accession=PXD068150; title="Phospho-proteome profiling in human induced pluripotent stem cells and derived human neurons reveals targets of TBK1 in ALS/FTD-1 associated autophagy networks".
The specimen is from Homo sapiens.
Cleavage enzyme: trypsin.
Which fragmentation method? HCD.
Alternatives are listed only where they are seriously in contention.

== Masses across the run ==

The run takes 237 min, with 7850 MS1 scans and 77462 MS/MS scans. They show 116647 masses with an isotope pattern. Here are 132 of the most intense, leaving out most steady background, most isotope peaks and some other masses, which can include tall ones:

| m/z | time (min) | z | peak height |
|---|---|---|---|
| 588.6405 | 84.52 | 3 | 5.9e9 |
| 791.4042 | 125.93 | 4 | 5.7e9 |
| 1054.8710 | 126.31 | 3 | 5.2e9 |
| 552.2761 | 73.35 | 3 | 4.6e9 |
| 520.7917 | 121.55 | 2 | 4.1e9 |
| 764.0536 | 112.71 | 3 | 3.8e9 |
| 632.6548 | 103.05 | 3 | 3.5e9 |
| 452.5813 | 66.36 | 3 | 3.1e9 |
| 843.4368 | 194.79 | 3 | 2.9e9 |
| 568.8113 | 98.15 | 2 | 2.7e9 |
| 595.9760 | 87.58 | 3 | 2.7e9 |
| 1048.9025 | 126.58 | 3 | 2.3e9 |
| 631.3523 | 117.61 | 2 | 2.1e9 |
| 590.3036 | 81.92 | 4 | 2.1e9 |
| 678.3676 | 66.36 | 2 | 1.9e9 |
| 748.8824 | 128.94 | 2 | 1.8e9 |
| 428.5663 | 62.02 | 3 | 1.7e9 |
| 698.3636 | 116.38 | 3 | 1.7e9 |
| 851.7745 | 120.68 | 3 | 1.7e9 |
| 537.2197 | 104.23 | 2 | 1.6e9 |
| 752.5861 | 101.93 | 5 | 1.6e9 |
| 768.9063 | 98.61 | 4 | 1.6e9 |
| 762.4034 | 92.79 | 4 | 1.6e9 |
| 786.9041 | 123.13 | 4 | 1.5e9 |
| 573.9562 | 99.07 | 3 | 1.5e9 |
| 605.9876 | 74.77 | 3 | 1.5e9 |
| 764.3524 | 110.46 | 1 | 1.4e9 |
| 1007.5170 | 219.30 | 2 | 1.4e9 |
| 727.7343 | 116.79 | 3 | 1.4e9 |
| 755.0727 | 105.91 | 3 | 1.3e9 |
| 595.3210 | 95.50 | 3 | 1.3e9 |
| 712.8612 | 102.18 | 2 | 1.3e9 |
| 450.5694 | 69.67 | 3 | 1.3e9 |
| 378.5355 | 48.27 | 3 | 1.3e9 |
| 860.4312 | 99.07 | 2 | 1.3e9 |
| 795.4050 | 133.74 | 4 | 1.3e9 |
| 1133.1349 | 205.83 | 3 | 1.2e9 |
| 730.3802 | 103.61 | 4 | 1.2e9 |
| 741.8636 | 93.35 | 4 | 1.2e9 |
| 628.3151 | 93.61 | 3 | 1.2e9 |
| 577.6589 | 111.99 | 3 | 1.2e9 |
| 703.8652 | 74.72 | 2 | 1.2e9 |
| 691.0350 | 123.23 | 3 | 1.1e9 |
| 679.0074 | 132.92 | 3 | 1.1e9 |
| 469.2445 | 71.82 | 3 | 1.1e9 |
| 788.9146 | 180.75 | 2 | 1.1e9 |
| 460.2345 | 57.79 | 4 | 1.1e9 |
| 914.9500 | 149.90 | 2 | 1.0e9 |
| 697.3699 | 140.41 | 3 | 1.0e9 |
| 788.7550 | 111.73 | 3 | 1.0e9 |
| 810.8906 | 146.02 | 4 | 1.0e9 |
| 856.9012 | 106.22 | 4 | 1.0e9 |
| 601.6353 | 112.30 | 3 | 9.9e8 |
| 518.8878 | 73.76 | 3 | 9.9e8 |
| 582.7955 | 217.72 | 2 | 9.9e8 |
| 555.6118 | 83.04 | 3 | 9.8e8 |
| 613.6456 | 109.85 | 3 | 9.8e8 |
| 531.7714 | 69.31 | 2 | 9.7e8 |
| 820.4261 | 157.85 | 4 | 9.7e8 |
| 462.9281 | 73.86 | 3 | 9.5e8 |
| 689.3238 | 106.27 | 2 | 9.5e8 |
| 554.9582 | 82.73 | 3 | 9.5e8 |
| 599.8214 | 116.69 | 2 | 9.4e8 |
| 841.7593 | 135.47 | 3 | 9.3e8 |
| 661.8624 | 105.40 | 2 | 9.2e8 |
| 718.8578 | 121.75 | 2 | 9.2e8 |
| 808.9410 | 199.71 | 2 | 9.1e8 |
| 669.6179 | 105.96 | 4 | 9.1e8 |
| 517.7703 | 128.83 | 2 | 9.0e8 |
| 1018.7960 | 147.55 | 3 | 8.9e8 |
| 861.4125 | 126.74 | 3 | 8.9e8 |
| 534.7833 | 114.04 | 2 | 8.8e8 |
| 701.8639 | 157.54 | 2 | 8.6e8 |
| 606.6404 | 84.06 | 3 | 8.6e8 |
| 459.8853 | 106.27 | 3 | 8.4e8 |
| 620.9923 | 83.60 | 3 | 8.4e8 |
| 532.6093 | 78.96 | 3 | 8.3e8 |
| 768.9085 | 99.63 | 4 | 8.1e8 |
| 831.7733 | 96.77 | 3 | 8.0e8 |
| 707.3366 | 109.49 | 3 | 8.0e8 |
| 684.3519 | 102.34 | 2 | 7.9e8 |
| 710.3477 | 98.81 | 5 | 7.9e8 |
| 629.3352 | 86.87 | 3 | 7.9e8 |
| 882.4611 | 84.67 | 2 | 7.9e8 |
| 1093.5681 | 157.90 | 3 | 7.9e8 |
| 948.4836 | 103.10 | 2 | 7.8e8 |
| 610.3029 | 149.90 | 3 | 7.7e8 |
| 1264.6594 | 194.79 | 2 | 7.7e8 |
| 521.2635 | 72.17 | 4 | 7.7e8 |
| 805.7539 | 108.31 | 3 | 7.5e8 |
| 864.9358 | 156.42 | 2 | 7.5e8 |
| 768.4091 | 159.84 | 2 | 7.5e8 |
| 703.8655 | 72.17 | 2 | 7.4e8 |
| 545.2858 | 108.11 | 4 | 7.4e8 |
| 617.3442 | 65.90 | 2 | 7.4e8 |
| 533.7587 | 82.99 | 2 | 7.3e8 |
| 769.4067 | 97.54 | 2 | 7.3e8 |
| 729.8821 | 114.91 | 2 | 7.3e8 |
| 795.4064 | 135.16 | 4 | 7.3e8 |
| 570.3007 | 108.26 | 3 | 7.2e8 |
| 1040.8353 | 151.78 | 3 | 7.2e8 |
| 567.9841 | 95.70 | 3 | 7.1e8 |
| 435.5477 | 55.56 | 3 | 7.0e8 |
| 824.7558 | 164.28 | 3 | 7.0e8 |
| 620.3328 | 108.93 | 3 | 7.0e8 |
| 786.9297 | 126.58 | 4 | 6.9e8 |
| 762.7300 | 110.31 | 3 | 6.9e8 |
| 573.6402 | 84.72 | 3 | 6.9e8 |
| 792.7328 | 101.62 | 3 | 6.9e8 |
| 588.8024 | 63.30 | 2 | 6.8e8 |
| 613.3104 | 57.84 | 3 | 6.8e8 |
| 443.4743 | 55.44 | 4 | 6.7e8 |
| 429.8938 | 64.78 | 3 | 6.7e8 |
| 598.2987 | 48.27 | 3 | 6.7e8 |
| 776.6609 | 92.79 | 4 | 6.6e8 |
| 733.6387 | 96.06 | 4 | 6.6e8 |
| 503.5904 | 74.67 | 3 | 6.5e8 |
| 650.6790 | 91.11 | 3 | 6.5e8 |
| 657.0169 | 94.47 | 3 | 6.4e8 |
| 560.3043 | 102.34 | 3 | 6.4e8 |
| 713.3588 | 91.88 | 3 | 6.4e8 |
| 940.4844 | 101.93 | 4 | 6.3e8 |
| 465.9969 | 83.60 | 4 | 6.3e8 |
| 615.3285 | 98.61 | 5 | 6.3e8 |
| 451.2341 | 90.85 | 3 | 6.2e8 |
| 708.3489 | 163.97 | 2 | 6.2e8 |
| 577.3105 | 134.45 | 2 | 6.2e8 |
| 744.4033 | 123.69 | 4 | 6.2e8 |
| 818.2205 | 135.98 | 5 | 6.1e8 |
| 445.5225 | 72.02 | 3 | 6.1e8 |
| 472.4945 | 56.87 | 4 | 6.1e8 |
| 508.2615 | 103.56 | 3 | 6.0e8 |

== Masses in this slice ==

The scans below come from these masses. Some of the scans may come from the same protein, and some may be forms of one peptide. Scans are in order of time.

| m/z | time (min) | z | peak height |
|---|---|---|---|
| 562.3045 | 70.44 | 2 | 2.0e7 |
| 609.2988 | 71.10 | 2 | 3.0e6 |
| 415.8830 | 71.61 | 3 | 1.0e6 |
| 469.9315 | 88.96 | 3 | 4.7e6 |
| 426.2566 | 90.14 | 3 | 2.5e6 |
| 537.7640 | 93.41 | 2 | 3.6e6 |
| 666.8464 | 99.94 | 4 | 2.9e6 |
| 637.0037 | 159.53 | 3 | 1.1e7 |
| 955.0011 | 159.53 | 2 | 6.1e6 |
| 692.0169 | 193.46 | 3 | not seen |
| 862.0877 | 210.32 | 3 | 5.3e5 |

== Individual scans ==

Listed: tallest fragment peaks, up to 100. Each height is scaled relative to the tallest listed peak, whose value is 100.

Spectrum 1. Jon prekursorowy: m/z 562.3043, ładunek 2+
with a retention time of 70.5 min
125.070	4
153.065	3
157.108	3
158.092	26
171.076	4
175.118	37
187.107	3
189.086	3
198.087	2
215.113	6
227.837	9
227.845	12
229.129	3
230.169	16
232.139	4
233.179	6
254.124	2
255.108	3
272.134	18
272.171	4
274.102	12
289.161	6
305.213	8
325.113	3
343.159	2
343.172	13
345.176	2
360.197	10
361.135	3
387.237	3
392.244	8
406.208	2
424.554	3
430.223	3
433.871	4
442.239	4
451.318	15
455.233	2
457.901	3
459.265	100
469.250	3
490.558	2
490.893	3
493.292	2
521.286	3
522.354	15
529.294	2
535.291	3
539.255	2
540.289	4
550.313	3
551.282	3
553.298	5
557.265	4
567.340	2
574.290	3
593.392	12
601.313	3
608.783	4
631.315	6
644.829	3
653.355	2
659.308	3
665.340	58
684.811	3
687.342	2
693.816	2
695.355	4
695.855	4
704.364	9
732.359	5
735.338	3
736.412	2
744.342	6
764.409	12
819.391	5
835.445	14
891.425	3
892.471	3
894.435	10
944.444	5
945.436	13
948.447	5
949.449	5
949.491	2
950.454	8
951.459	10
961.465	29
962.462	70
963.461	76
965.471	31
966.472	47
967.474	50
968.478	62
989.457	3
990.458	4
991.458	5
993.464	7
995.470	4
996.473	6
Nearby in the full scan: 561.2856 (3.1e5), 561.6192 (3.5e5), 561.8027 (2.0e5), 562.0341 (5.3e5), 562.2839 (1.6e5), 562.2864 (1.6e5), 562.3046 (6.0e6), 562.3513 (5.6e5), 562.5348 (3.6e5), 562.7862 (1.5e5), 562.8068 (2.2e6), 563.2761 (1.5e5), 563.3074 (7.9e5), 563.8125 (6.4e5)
Ranking: {"[+304.2071]-STGDVAGGR": "very strong"}
Fragment matches: y1-H2O 157.108, y1-NH3 158.092, y1 175.118, y2-NH3 215.113, y2 232.139, y3-NH3 272.134, int TGD 274.102, y3 289.161, whole tag 305.213, int GDVA 343.159, y4-NH3 343.172, y4 360.197, b1 392.244, y5-NH3 442.239, y5 459.265, b2 493.292, b3 550.313, precursor-H2O(2+) 553.298, y6-NH3 557.265, y6 574.290, y7 631.315, b4 665.340, y8 732.359, a5 736.412, b5 764.409, b6 835.445, b7 892.471, b8 949.491

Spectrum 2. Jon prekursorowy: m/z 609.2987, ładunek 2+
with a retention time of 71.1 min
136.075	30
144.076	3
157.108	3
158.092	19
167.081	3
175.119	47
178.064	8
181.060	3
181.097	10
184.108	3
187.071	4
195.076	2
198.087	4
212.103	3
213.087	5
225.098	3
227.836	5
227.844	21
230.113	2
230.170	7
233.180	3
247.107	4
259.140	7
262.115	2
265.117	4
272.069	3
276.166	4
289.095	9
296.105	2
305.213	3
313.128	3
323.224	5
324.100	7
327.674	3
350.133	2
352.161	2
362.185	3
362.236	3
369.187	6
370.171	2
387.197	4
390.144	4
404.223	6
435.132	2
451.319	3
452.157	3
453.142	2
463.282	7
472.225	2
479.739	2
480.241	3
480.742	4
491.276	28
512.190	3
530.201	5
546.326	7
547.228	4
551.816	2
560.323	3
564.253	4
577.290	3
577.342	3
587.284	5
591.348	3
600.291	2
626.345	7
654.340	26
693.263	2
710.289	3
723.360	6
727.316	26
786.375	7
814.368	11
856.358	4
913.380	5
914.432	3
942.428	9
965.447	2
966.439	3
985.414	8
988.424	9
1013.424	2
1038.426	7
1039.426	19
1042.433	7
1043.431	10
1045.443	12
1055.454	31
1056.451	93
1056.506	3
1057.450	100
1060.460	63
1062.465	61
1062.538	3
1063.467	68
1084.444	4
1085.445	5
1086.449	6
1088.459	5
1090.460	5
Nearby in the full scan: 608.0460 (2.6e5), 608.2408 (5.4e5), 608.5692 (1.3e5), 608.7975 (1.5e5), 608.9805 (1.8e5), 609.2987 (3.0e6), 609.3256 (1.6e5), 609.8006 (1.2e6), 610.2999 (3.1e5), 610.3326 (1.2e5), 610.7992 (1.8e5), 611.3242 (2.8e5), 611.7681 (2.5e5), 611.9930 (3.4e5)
Ranking: {"[+304.2071]-GEYC[+57.0215]QTR": "very strong"}
Fragment matches: imm(Y) 136.075, y1-H2O 157.108, y1-NH3 158.092, y1 175.119, y2-NH3 259.140, y2 276.166, whole tag 305.213, b1 362.236, y3-NH3 387.197, int C[+57.0215]QT 390.144, y3 404.223, int EYC[+57.0215]-H2O 435.132, int YC[+57.0215]Q 452.157, int EYC[+57.0215] 453.142, a2 463.282, b2 491.276, y4-NH3 547.228, y4 564.253, precursor-H2O(2+) 600.291, a3 626.345, b3 654.340, y5-NH3 710.289, y5 727.316, a4 786.375, b4 814.368, y6 856.358, a5 914.432, b5 942.428

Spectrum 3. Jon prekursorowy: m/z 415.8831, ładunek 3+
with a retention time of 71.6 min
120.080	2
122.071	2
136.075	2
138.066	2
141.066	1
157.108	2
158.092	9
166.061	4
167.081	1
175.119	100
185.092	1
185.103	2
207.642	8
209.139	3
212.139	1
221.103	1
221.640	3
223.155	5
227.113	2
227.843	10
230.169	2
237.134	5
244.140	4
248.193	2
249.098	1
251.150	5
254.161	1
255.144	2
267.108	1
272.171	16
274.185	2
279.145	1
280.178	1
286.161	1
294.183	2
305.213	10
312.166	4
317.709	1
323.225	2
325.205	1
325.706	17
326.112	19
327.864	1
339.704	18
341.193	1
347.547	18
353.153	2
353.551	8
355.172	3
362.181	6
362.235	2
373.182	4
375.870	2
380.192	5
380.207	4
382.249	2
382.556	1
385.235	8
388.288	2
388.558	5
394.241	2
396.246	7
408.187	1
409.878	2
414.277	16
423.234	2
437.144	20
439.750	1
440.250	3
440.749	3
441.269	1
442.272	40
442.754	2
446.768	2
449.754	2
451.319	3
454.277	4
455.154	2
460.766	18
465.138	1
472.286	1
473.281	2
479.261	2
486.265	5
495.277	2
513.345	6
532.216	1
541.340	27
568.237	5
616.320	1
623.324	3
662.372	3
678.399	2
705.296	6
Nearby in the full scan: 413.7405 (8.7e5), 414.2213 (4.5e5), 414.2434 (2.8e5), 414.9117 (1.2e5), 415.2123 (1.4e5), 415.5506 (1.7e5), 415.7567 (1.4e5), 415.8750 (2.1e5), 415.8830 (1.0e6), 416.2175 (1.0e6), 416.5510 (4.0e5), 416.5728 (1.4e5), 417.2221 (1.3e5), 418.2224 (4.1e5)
Ranking: {"[+304.2071]-HVHLEC[+47.9847]R": "strong"}
Fragment matches: y1-H2O 157.108, y1-NH3 158.092, y1 175.119, int VH-CO 209.139, b1(2+) 221.640, int HL-CO 223.155, int VH 237.134, int HL 251.150, whole tag 305.213, y2 326.112, b3(2+) 339.704, y5(2+) 353.153, int HLE-H2O 362.181, int HLE 380.192, b4(2+) 396.246, precursor-H2O(3+) 409.878, a1 414.277, y3-H2O 437.144, b1 442.272, y3 455.154, b5(2+) 460.766, int VHLE 479.261, a2 513.345, b2 541.340, y4 568.237, b3 678.399, y5 705.296

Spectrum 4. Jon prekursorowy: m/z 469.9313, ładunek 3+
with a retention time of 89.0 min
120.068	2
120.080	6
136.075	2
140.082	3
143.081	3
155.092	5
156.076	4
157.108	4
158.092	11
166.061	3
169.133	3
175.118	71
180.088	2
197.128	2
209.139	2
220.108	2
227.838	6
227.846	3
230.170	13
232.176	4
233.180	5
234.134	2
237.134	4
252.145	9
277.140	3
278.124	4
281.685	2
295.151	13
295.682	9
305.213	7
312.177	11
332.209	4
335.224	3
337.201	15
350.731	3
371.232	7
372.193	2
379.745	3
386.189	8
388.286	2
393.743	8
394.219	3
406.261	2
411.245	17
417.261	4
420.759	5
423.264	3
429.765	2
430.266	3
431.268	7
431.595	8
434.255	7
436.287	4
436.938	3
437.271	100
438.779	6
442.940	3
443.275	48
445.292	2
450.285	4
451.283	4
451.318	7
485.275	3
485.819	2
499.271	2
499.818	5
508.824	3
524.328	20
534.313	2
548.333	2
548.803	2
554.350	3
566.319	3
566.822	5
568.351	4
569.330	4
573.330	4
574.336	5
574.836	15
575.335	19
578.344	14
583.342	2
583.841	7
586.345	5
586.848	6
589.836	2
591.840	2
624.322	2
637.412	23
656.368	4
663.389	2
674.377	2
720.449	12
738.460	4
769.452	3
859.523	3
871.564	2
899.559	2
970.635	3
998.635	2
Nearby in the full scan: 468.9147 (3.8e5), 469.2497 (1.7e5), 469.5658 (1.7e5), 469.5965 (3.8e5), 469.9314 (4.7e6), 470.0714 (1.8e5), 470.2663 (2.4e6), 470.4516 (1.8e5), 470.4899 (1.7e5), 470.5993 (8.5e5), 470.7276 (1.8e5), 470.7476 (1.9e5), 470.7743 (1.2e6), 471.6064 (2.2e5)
Ranking: {"[+304.2071]-ERT[+79.9663]LLVHR": "very strong"}
Fragment matches: y1-H2O 157.108, y1-NH3 158.092, y1 175.118, int VH-CO 209.139, int VH 237.134, y2-NH3 295.151, b2(2+) 295.682, whole tag 305.213, y2 312.177, b3-H3PO4(2+) 337.201, b3(2+) 386.189, b4-H3PO4(2+) 393.743, y3-NH3 394.219, a1 406.261, y3 411.245, b1 434.255, precursor-H3PO4(3+) 437.271, y7-H3PO4(2+) 438.779, b5-H3PO4(2+) 450.285, b5(2+) 499.271, b6-H3PO4(2+) 499.818, y4 524.328, b6(2+) 548.803, b7-H3PO4(2+) 568.351, b2-NH3 573.330, y5 637.412, y6-H3PO4 720.449, b5-H3PO4 899.559, b6-H3PO4 998.635

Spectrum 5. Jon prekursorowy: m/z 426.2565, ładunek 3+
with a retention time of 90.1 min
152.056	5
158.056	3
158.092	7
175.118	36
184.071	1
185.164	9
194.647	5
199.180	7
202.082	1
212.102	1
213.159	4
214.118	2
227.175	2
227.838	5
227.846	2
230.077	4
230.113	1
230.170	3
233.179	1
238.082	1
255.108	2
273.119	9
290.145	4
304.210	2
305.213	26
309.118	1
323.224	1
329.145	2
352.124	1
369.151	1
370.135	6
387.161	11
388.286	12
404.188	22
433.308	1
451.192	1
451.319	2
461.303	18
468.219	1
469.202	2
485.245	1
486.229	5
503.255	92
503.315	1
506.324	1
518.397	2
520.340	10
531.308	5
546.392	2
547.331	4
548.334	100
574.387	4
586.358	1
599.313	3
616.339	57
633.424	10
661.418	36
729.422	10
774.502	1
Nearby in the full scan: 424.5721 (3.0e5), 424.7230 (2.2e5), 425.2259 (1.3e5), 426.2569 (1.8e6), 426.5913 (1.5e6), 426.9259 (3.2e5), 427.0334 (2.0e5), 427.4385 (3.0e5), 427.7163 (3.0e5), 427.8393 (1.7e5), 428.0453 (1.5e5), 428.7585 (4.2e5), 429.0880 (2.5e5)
Ranking: {"DK[+304.2071]IIVNDR": "very strong"}
Fragment matches: y1-NH3 158.092, y1 175.118, int IV-CO 185.164, int II-CO 199.180, int ND-CO 202.082, int IV 213.159, int VN 214.118, int II 227.175, int ND 230.077, y2-NH3 273.119, y2 290.145, whole tag 305.213, int VND 329.145, y3-NH3 387.161, y3 404.188, y4-H2O 485.245, y4-NH3 486.229, y4 503.255, int K[+304.2071]I-CO 518.397, a2 520.340, b2-NH3 531.308, int K[+304.2071]I 546.392, b2 548.334, y5-NH3 599.313, y5 616.339, a3 633.424, b3 661.418, y6 729.422, b4 774.502

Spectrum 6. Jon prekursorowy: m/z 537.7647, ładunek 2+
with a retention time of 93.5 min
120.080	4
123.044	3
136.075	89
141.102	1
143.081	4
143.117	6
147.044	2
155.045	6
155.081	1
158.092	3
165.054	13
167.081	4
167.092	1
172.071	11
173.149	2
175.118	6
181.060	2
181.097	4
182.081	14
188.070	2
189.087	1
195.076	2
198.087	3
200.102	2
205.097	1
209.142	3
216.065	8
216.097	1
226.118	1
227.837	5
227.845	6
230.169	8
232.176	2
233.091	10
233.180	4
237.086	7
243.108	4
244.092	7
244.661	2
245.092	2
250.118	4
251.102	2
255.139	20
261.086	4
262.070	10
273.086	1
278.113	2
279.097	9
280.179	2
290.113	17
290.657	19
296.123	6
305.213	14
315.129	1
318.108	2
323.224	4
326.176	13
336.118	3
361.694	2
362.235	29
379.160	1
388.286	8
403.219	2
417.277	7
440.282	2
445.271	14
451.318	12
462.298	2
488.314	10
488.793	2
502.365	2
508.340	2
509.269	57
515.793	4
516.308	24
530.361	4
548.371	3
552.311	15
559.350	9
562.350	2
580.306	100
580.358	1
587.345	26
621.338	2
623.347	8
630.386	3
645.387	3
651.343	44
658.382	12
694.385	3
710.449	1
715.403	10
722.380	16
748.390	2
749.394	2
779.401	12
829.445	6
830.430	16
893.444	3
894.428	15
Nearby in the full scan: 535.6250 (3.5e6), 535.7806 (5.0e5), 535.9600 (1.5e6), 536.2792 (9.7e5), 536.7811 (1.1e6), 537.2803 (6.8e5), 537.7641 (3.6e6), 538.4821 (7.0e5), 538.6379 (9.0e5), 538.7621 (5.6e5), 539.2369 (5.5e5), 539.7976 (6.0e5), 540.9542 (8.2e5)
Ranking: {"[+304.2071]-GM[+15.9949]AAAGNY": "very strong"}
Fragment matches: imm(Y) 136.075, int AA 143.081, int GN 172.071, y1 182.081, int AAG 200.102, int AGN 243.108, y2-H2O 278.113, y2-NH3 279.097, y2 296.123, whole tag 305.213, y3-NH3 336.118, b1 362.235, b2-CH4SO 445.271, b2 509.269, b3-CH4SO 516.308, a3 552.311, b3 580.306, b4-CH4SO 587.345, a4 623.347, b4 651.343, b5-CH4SO 658.382, a5 694.385, b6-CH4SO 715.403, b5 722.380, b6 779.401, b7-CH4SO 829.445, b7 893.444

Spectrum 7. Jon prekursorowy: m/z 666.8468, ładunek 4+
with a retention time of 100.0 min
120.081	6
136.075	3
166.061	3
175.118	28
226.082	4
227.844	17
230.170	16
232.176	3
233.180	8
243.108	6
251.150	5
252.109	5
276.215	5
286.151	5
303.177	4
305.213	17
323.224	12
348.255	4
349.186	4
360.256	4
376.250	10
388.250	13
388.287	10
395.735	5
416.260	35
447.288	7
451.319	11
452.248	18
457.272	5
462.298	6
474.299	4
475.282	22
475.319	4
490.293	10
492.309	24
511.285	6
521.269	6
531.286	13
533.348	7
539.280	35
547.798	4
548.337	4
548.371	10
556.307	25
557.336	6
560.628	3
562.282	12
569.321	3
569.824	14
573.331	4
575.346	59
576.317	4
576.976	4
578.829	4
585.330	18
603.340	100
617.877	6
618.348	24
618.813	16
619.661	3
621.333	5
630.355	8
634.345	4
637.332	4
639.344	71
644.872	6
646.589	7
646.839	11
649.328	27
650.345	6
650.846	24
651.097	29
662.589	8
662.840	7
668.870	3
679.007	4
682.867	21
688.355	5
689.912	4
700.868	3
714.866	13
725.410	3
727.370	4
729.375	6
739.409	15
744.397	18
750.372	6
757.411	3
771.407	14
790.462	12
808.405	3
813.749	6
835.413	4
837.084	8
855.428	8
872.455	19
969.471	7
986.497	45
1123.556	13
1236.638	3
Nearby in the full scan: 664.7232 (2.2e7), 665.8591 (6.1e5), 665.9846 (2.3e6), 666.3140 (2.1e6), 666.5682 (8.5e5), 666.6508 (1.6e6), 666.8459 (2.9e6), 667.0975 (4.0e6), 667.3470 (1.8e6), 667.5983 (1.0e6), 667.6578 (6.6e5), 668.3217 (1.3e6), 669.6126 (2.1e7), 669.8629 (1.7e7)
Ranking: {"[+304.2071]-ANM[+15.9949]DK[+304.2071]DELHNQNVDLQR": "very strong"}
Fragment matches: y1 175.118, y2-NH3 286.151, y2 303.177, whole tag 305.213, a1 348.255, b1 376.250, y3 416.260, a2 462.298, b2 490.293, y4 531.286, y9(2+) 562.282, b3-CH4SO 573.331, y5 630.355, b3 637.332, b6(2+) 650.345, precursor-CH4SO(4+) 650.846, precursor-CH4SO(4+)+i 651.097, precursor-NH3(4+) 662.589, precursor-NH3(4+)+i 662.840, b12(3+) 679.007, b4-CH4SO 688.355, b7(2+) 714.866, y6-NH3 727.370, y6 744.397, b14(3+) 750.372, b8(2+) 771.407, int K[+304.2071]DEL 790.462, y7-NH3 855.428, y7 872.455, y8-NH3 969.471, y8 986.497, y9 1123.556, y10 1236.638

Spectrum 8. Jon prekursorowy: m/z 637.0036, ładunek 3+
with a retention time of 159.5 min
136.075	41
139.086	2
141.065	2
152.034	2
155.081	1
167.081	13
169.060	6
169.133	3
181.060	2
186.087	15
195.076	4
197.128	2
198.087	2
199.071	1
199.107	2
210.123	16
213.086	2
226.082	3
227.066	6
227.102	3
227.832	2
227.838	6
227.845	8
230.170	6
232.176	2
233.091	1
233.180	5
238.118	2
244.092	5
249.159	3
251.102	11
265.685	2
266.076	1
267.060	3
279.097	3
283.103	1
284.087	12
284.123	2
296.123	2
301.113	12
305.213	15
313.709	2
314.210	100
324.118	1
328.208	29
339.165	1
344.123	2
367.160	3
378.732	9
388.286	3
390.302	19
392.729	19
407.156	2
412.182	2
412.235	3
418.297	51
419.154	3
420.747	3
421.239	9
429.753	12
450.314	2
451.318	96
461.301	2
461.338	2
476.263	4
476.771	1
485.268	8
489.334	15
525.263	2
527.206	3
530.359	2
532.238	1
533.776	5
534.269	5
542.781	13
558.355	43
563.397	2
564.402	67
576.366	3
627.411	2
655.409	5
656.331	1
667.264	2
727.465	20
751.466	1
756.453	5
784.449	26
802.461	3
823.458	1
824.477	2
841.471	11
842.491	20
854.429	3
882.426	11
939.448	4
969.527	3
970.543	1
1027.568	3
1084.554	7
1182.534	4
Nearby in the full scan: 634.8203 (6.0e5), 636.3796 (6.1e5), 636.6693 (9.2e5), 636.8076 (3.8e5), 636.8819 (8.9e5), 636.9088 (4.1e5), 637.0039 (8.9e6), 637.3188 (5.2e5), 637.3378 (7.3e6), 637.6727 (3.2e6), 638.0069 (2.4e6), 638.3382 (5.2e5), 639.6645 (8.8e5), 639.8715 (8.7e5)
Ranking: {"[+304.2071]-IAS[+79.9663]PEGQDYLK[+304.2071]": "very strong"}
Fragment matches: imm(Y) 136.075, int GQ 186.087, int PE-CO 199.107, int PE 227.102, int QD 244.092, int DY-CO 251.102, int DY 279.097, int PEG 284.123, int GQD 301.113, whole tag 305.213, a1 390.302, int QDY 407.156, int PEGQ 412.182, b1 418.297, y1 451.318, a2 461.338, y5-H2O(2+) 476.771, b2 489.334, int PEGQD 527.206, b3-H3PO4 558.355, y2 564.402, b4-H3PO4 655.409, b3 656.331, y3 727.465, b5-H3PO4 784.449, y4-H2O 824.477, b6-H3PO4 841.471, y4 842.491, a5 854.429, b5 882.426, b6 939.448, b7-H3PO4 969.527, y5 970.543, y6 1027.568, b8-H3PO4 1084.554, b8 1182.534

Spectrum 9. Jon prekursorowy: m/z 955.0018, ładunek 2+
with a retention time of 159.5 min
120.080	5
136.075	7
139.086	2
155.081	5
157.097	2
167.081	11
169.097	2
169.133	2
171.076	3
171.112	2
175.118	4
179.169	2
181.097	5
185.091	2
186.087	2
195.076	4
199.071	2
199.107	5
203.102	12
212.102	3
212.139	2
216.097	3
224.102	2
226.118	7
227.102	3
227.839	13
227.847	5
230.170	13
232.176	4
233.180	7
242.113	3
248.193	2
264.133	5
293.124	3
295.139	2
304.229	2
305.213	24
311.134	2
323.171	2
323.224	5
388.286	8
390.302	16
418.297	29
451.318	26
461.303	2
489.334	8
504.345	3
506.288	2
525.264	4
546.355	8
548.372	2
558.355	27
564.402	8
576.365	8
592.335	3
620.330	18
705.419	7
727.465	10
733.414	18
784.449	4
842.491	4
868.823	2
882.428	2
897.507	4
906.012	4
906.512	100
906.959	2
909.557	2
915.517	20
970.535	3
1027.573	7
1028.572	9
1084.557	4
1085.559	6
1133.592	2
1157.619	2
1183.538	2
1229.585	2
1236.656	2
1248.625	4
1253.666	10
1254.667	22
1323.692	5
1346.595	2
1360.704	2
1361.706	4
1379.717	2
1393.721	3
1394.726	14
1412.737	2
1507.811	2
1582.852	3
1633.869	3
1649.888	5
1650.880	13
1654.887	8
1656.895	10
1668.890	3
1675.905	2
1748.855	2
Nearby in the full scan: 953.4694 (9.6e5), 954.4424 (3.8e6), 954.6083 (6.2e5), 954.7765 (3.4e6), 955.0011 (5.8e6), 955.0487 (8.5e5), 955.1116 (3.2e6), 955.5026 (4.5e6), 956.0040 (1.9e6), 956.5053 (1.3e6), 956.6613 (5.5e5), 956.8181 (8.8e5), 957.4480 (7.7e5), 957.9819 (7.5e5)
Same neutral mass as scan 8, in a different charge state and at about the same time. Shared peaks include that scan's b1, b2, b5, y1, y2, y3, y4 and y6.
Ranking: {"[+304.2071]-IAS[+79.9663]PEGQDYLK[+304.2071]": "very strong"}
Fragment matches: imm(Y) 136.075, whole tag 305.213, a1 390.302, b1 418.297, y1 451.318, b2 489.334, b3-H3PO4 558.355, y2 564.402, y3 727.465, b5-H3PO4 784.449, y4 842.491, b5 882.428, precursor-H3PO4(2+) 906.012, y6 1027.573, b8-H3PO4 1084.557, y8 1253.666, b10-H3PO4 1360.704, y10-H3PO4 1393.721

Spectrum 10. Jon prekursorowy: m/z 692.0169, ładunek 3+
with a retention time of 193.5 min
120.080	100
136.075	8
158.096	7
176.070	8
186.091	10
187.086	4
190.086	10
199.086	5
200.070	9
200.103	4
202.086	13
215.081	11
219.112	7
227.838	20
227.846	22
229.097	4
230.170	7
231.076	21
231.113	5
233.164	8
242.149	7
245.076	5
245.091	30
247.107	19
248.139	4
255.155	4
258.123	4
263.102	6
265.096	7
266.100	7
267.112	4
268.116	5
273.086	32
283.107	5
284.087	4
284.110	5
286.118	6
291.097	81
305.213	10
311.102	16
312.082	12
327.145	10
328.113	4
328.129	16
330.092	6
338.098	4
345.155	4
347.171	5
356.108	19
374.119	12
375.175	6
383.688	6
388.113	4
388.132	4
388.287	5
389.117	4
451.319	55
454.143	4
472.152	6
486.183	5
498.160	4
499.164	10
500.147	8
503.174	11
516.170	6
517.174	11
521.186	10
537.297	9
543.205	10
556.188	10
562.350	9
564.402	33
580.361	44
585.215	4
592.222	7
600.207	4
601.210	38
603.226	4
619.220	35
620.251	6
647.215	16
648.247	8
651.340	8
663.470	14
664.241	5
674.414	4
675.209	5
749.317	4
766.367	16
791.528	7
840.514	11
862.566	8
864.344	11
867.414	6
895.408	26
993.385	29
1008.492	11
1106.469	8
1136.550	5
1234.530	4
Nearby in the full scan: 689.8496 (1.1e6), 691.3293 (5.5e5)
Ranking: {"[+304.2071]-S[+79.9663]YNDELQFLEK[+304.2071]": "very strong"}
Fragment matches: imm(F) 120.080, imm(Y) 136.075, whole tag 305.213, y1 451.319, b2-H3PO4 537.297, y2-H2O 562.350, y2 580.361, b3-H3PO4 651.340, b3 749.317, b4-H3PO4 766.367, y4 840.514, b4 864.344, b5-H3PO4 895.408, b5 993.385, b6-H3PO4 1008.492, b6 1106.469, b7-H3PO4 1136.550, b7 1234.530

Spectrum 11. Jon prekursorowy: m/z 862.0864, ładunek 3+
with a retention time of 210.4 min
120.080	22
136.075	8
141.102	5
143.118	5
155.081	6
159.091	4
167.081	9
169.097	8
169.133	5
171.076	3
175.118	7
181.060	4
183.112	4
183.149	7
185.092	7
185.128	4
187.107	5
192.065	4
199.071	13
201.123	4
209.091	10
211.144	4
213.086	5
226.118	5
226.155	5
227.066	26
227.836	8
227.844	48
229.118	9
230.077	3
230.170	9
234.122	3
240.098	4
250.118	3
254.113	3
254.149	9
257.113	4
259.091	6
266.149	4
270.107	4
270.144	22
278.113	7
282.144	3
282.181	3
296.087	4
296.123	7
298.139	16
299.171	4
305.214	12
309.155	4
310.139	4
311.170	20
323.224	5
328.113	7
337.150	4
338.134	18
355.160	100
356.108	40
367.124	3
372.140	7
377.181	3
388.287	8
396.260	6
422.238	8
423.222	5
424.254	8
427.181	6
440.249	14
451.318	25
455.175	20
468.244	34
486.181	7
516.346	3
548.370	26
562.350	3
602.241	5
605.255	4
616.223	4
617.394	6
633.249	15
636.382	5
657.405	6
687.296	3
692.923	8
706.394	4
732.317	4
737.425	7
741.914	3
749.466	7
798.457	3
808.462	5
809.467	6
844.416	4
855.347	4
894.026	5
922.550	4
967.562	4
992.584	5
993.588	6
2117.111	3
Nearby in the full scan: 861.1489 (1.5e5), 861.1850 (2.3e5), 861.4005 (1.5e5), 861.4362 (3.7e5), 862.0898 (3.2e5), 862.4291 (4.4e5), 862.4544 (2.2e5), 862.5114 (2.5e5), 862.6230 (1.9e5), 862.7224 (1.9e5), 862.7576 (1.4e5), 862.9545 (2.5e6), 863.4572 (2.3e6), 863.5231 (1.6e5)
Ranking: {"[+42.0106]-S[+79.9663]DEVFSTTLAYTK[+304.2071]S[+79.9663]PK[+304.2071]": "strong"}
Fragment matches: imm(F) 120.080, imm(Y) 136.075, b2-H3PO4 227.066, whole tag 305.214, b3-H3PO4 356.108, y1 451.318, b4-H3PO4 455.175, y2 548.370, b5-H3PO4 602.241, y3-H3PO4 617.394, y6-H3PO4(2+) 657.405, y7-H3PO4(2+) 692.923, y6(2+) 706.394, y7(2+) 741.914, y8-H3PO4(2+) 749.466, y8(2+) 798.457, y11-H3PO4(2+) 894.026, y12-H3PO4(2+) 967.562

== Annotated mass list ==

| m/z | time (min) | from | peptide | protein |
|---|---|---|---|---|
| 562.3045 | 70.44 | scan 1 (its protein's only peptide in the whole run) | [+304.2071]-STGDVAGGR | DPP3 (rests on one peptide) |
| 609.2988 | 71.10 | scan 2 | [+304.2071]-GEYC[+57.0215]QTR | RING1 |
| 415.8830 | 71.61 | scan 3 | [+304.2071]-HVHLEC[+47.9847]R | WRAP53 |
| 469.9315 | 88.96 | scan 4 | [+304.2071]-ERT[+79.9663]LLVHR | RTCB |
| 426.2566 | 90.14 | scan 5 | DK[+304.2071]IIVNDR | RTCB |
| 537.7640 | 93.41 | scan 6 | [+304.2071]-GM[+15.9949]AAAGNY | RTCB |
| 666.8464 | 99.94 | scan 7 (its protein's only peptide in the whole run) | [+304.2071]-ANM[+15.9949]DK[+304.2071]DELHNQNVDLQR | DIXDC1 (rests on one peptide) |
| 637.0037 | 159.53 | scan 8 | [+304.2071]-IAS[+79.9663]PEGQDYLK[+304.2071] | RTCB |
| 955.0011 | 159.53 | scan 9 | [+304.2071]-IAS[+79.9663]PEGQDYLK[+304.2071] | RTCB |
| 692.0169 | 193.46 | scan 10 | [+304.2071]-S[+79.9663]YNDELQFLEK[+304.2071] | RTCB |
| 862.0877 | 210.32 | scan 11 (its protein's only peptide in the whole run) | [+42.0106]-S[+79.9663]DEVFSTTLAYTK[+304.2071]S[+79.9663]PK[+304.2071] | MAP9 (rests on one peptide) |

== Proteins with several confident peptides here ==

- Scans 4, 5, 6, 8, 9 and 10: 5 peptides of RNA-splicing ligase RtcB homolog (RTCB, Q9Y3I0). These scans cover residues 4-14, 284-291, 298-316 and 367-374 of its 505 residues.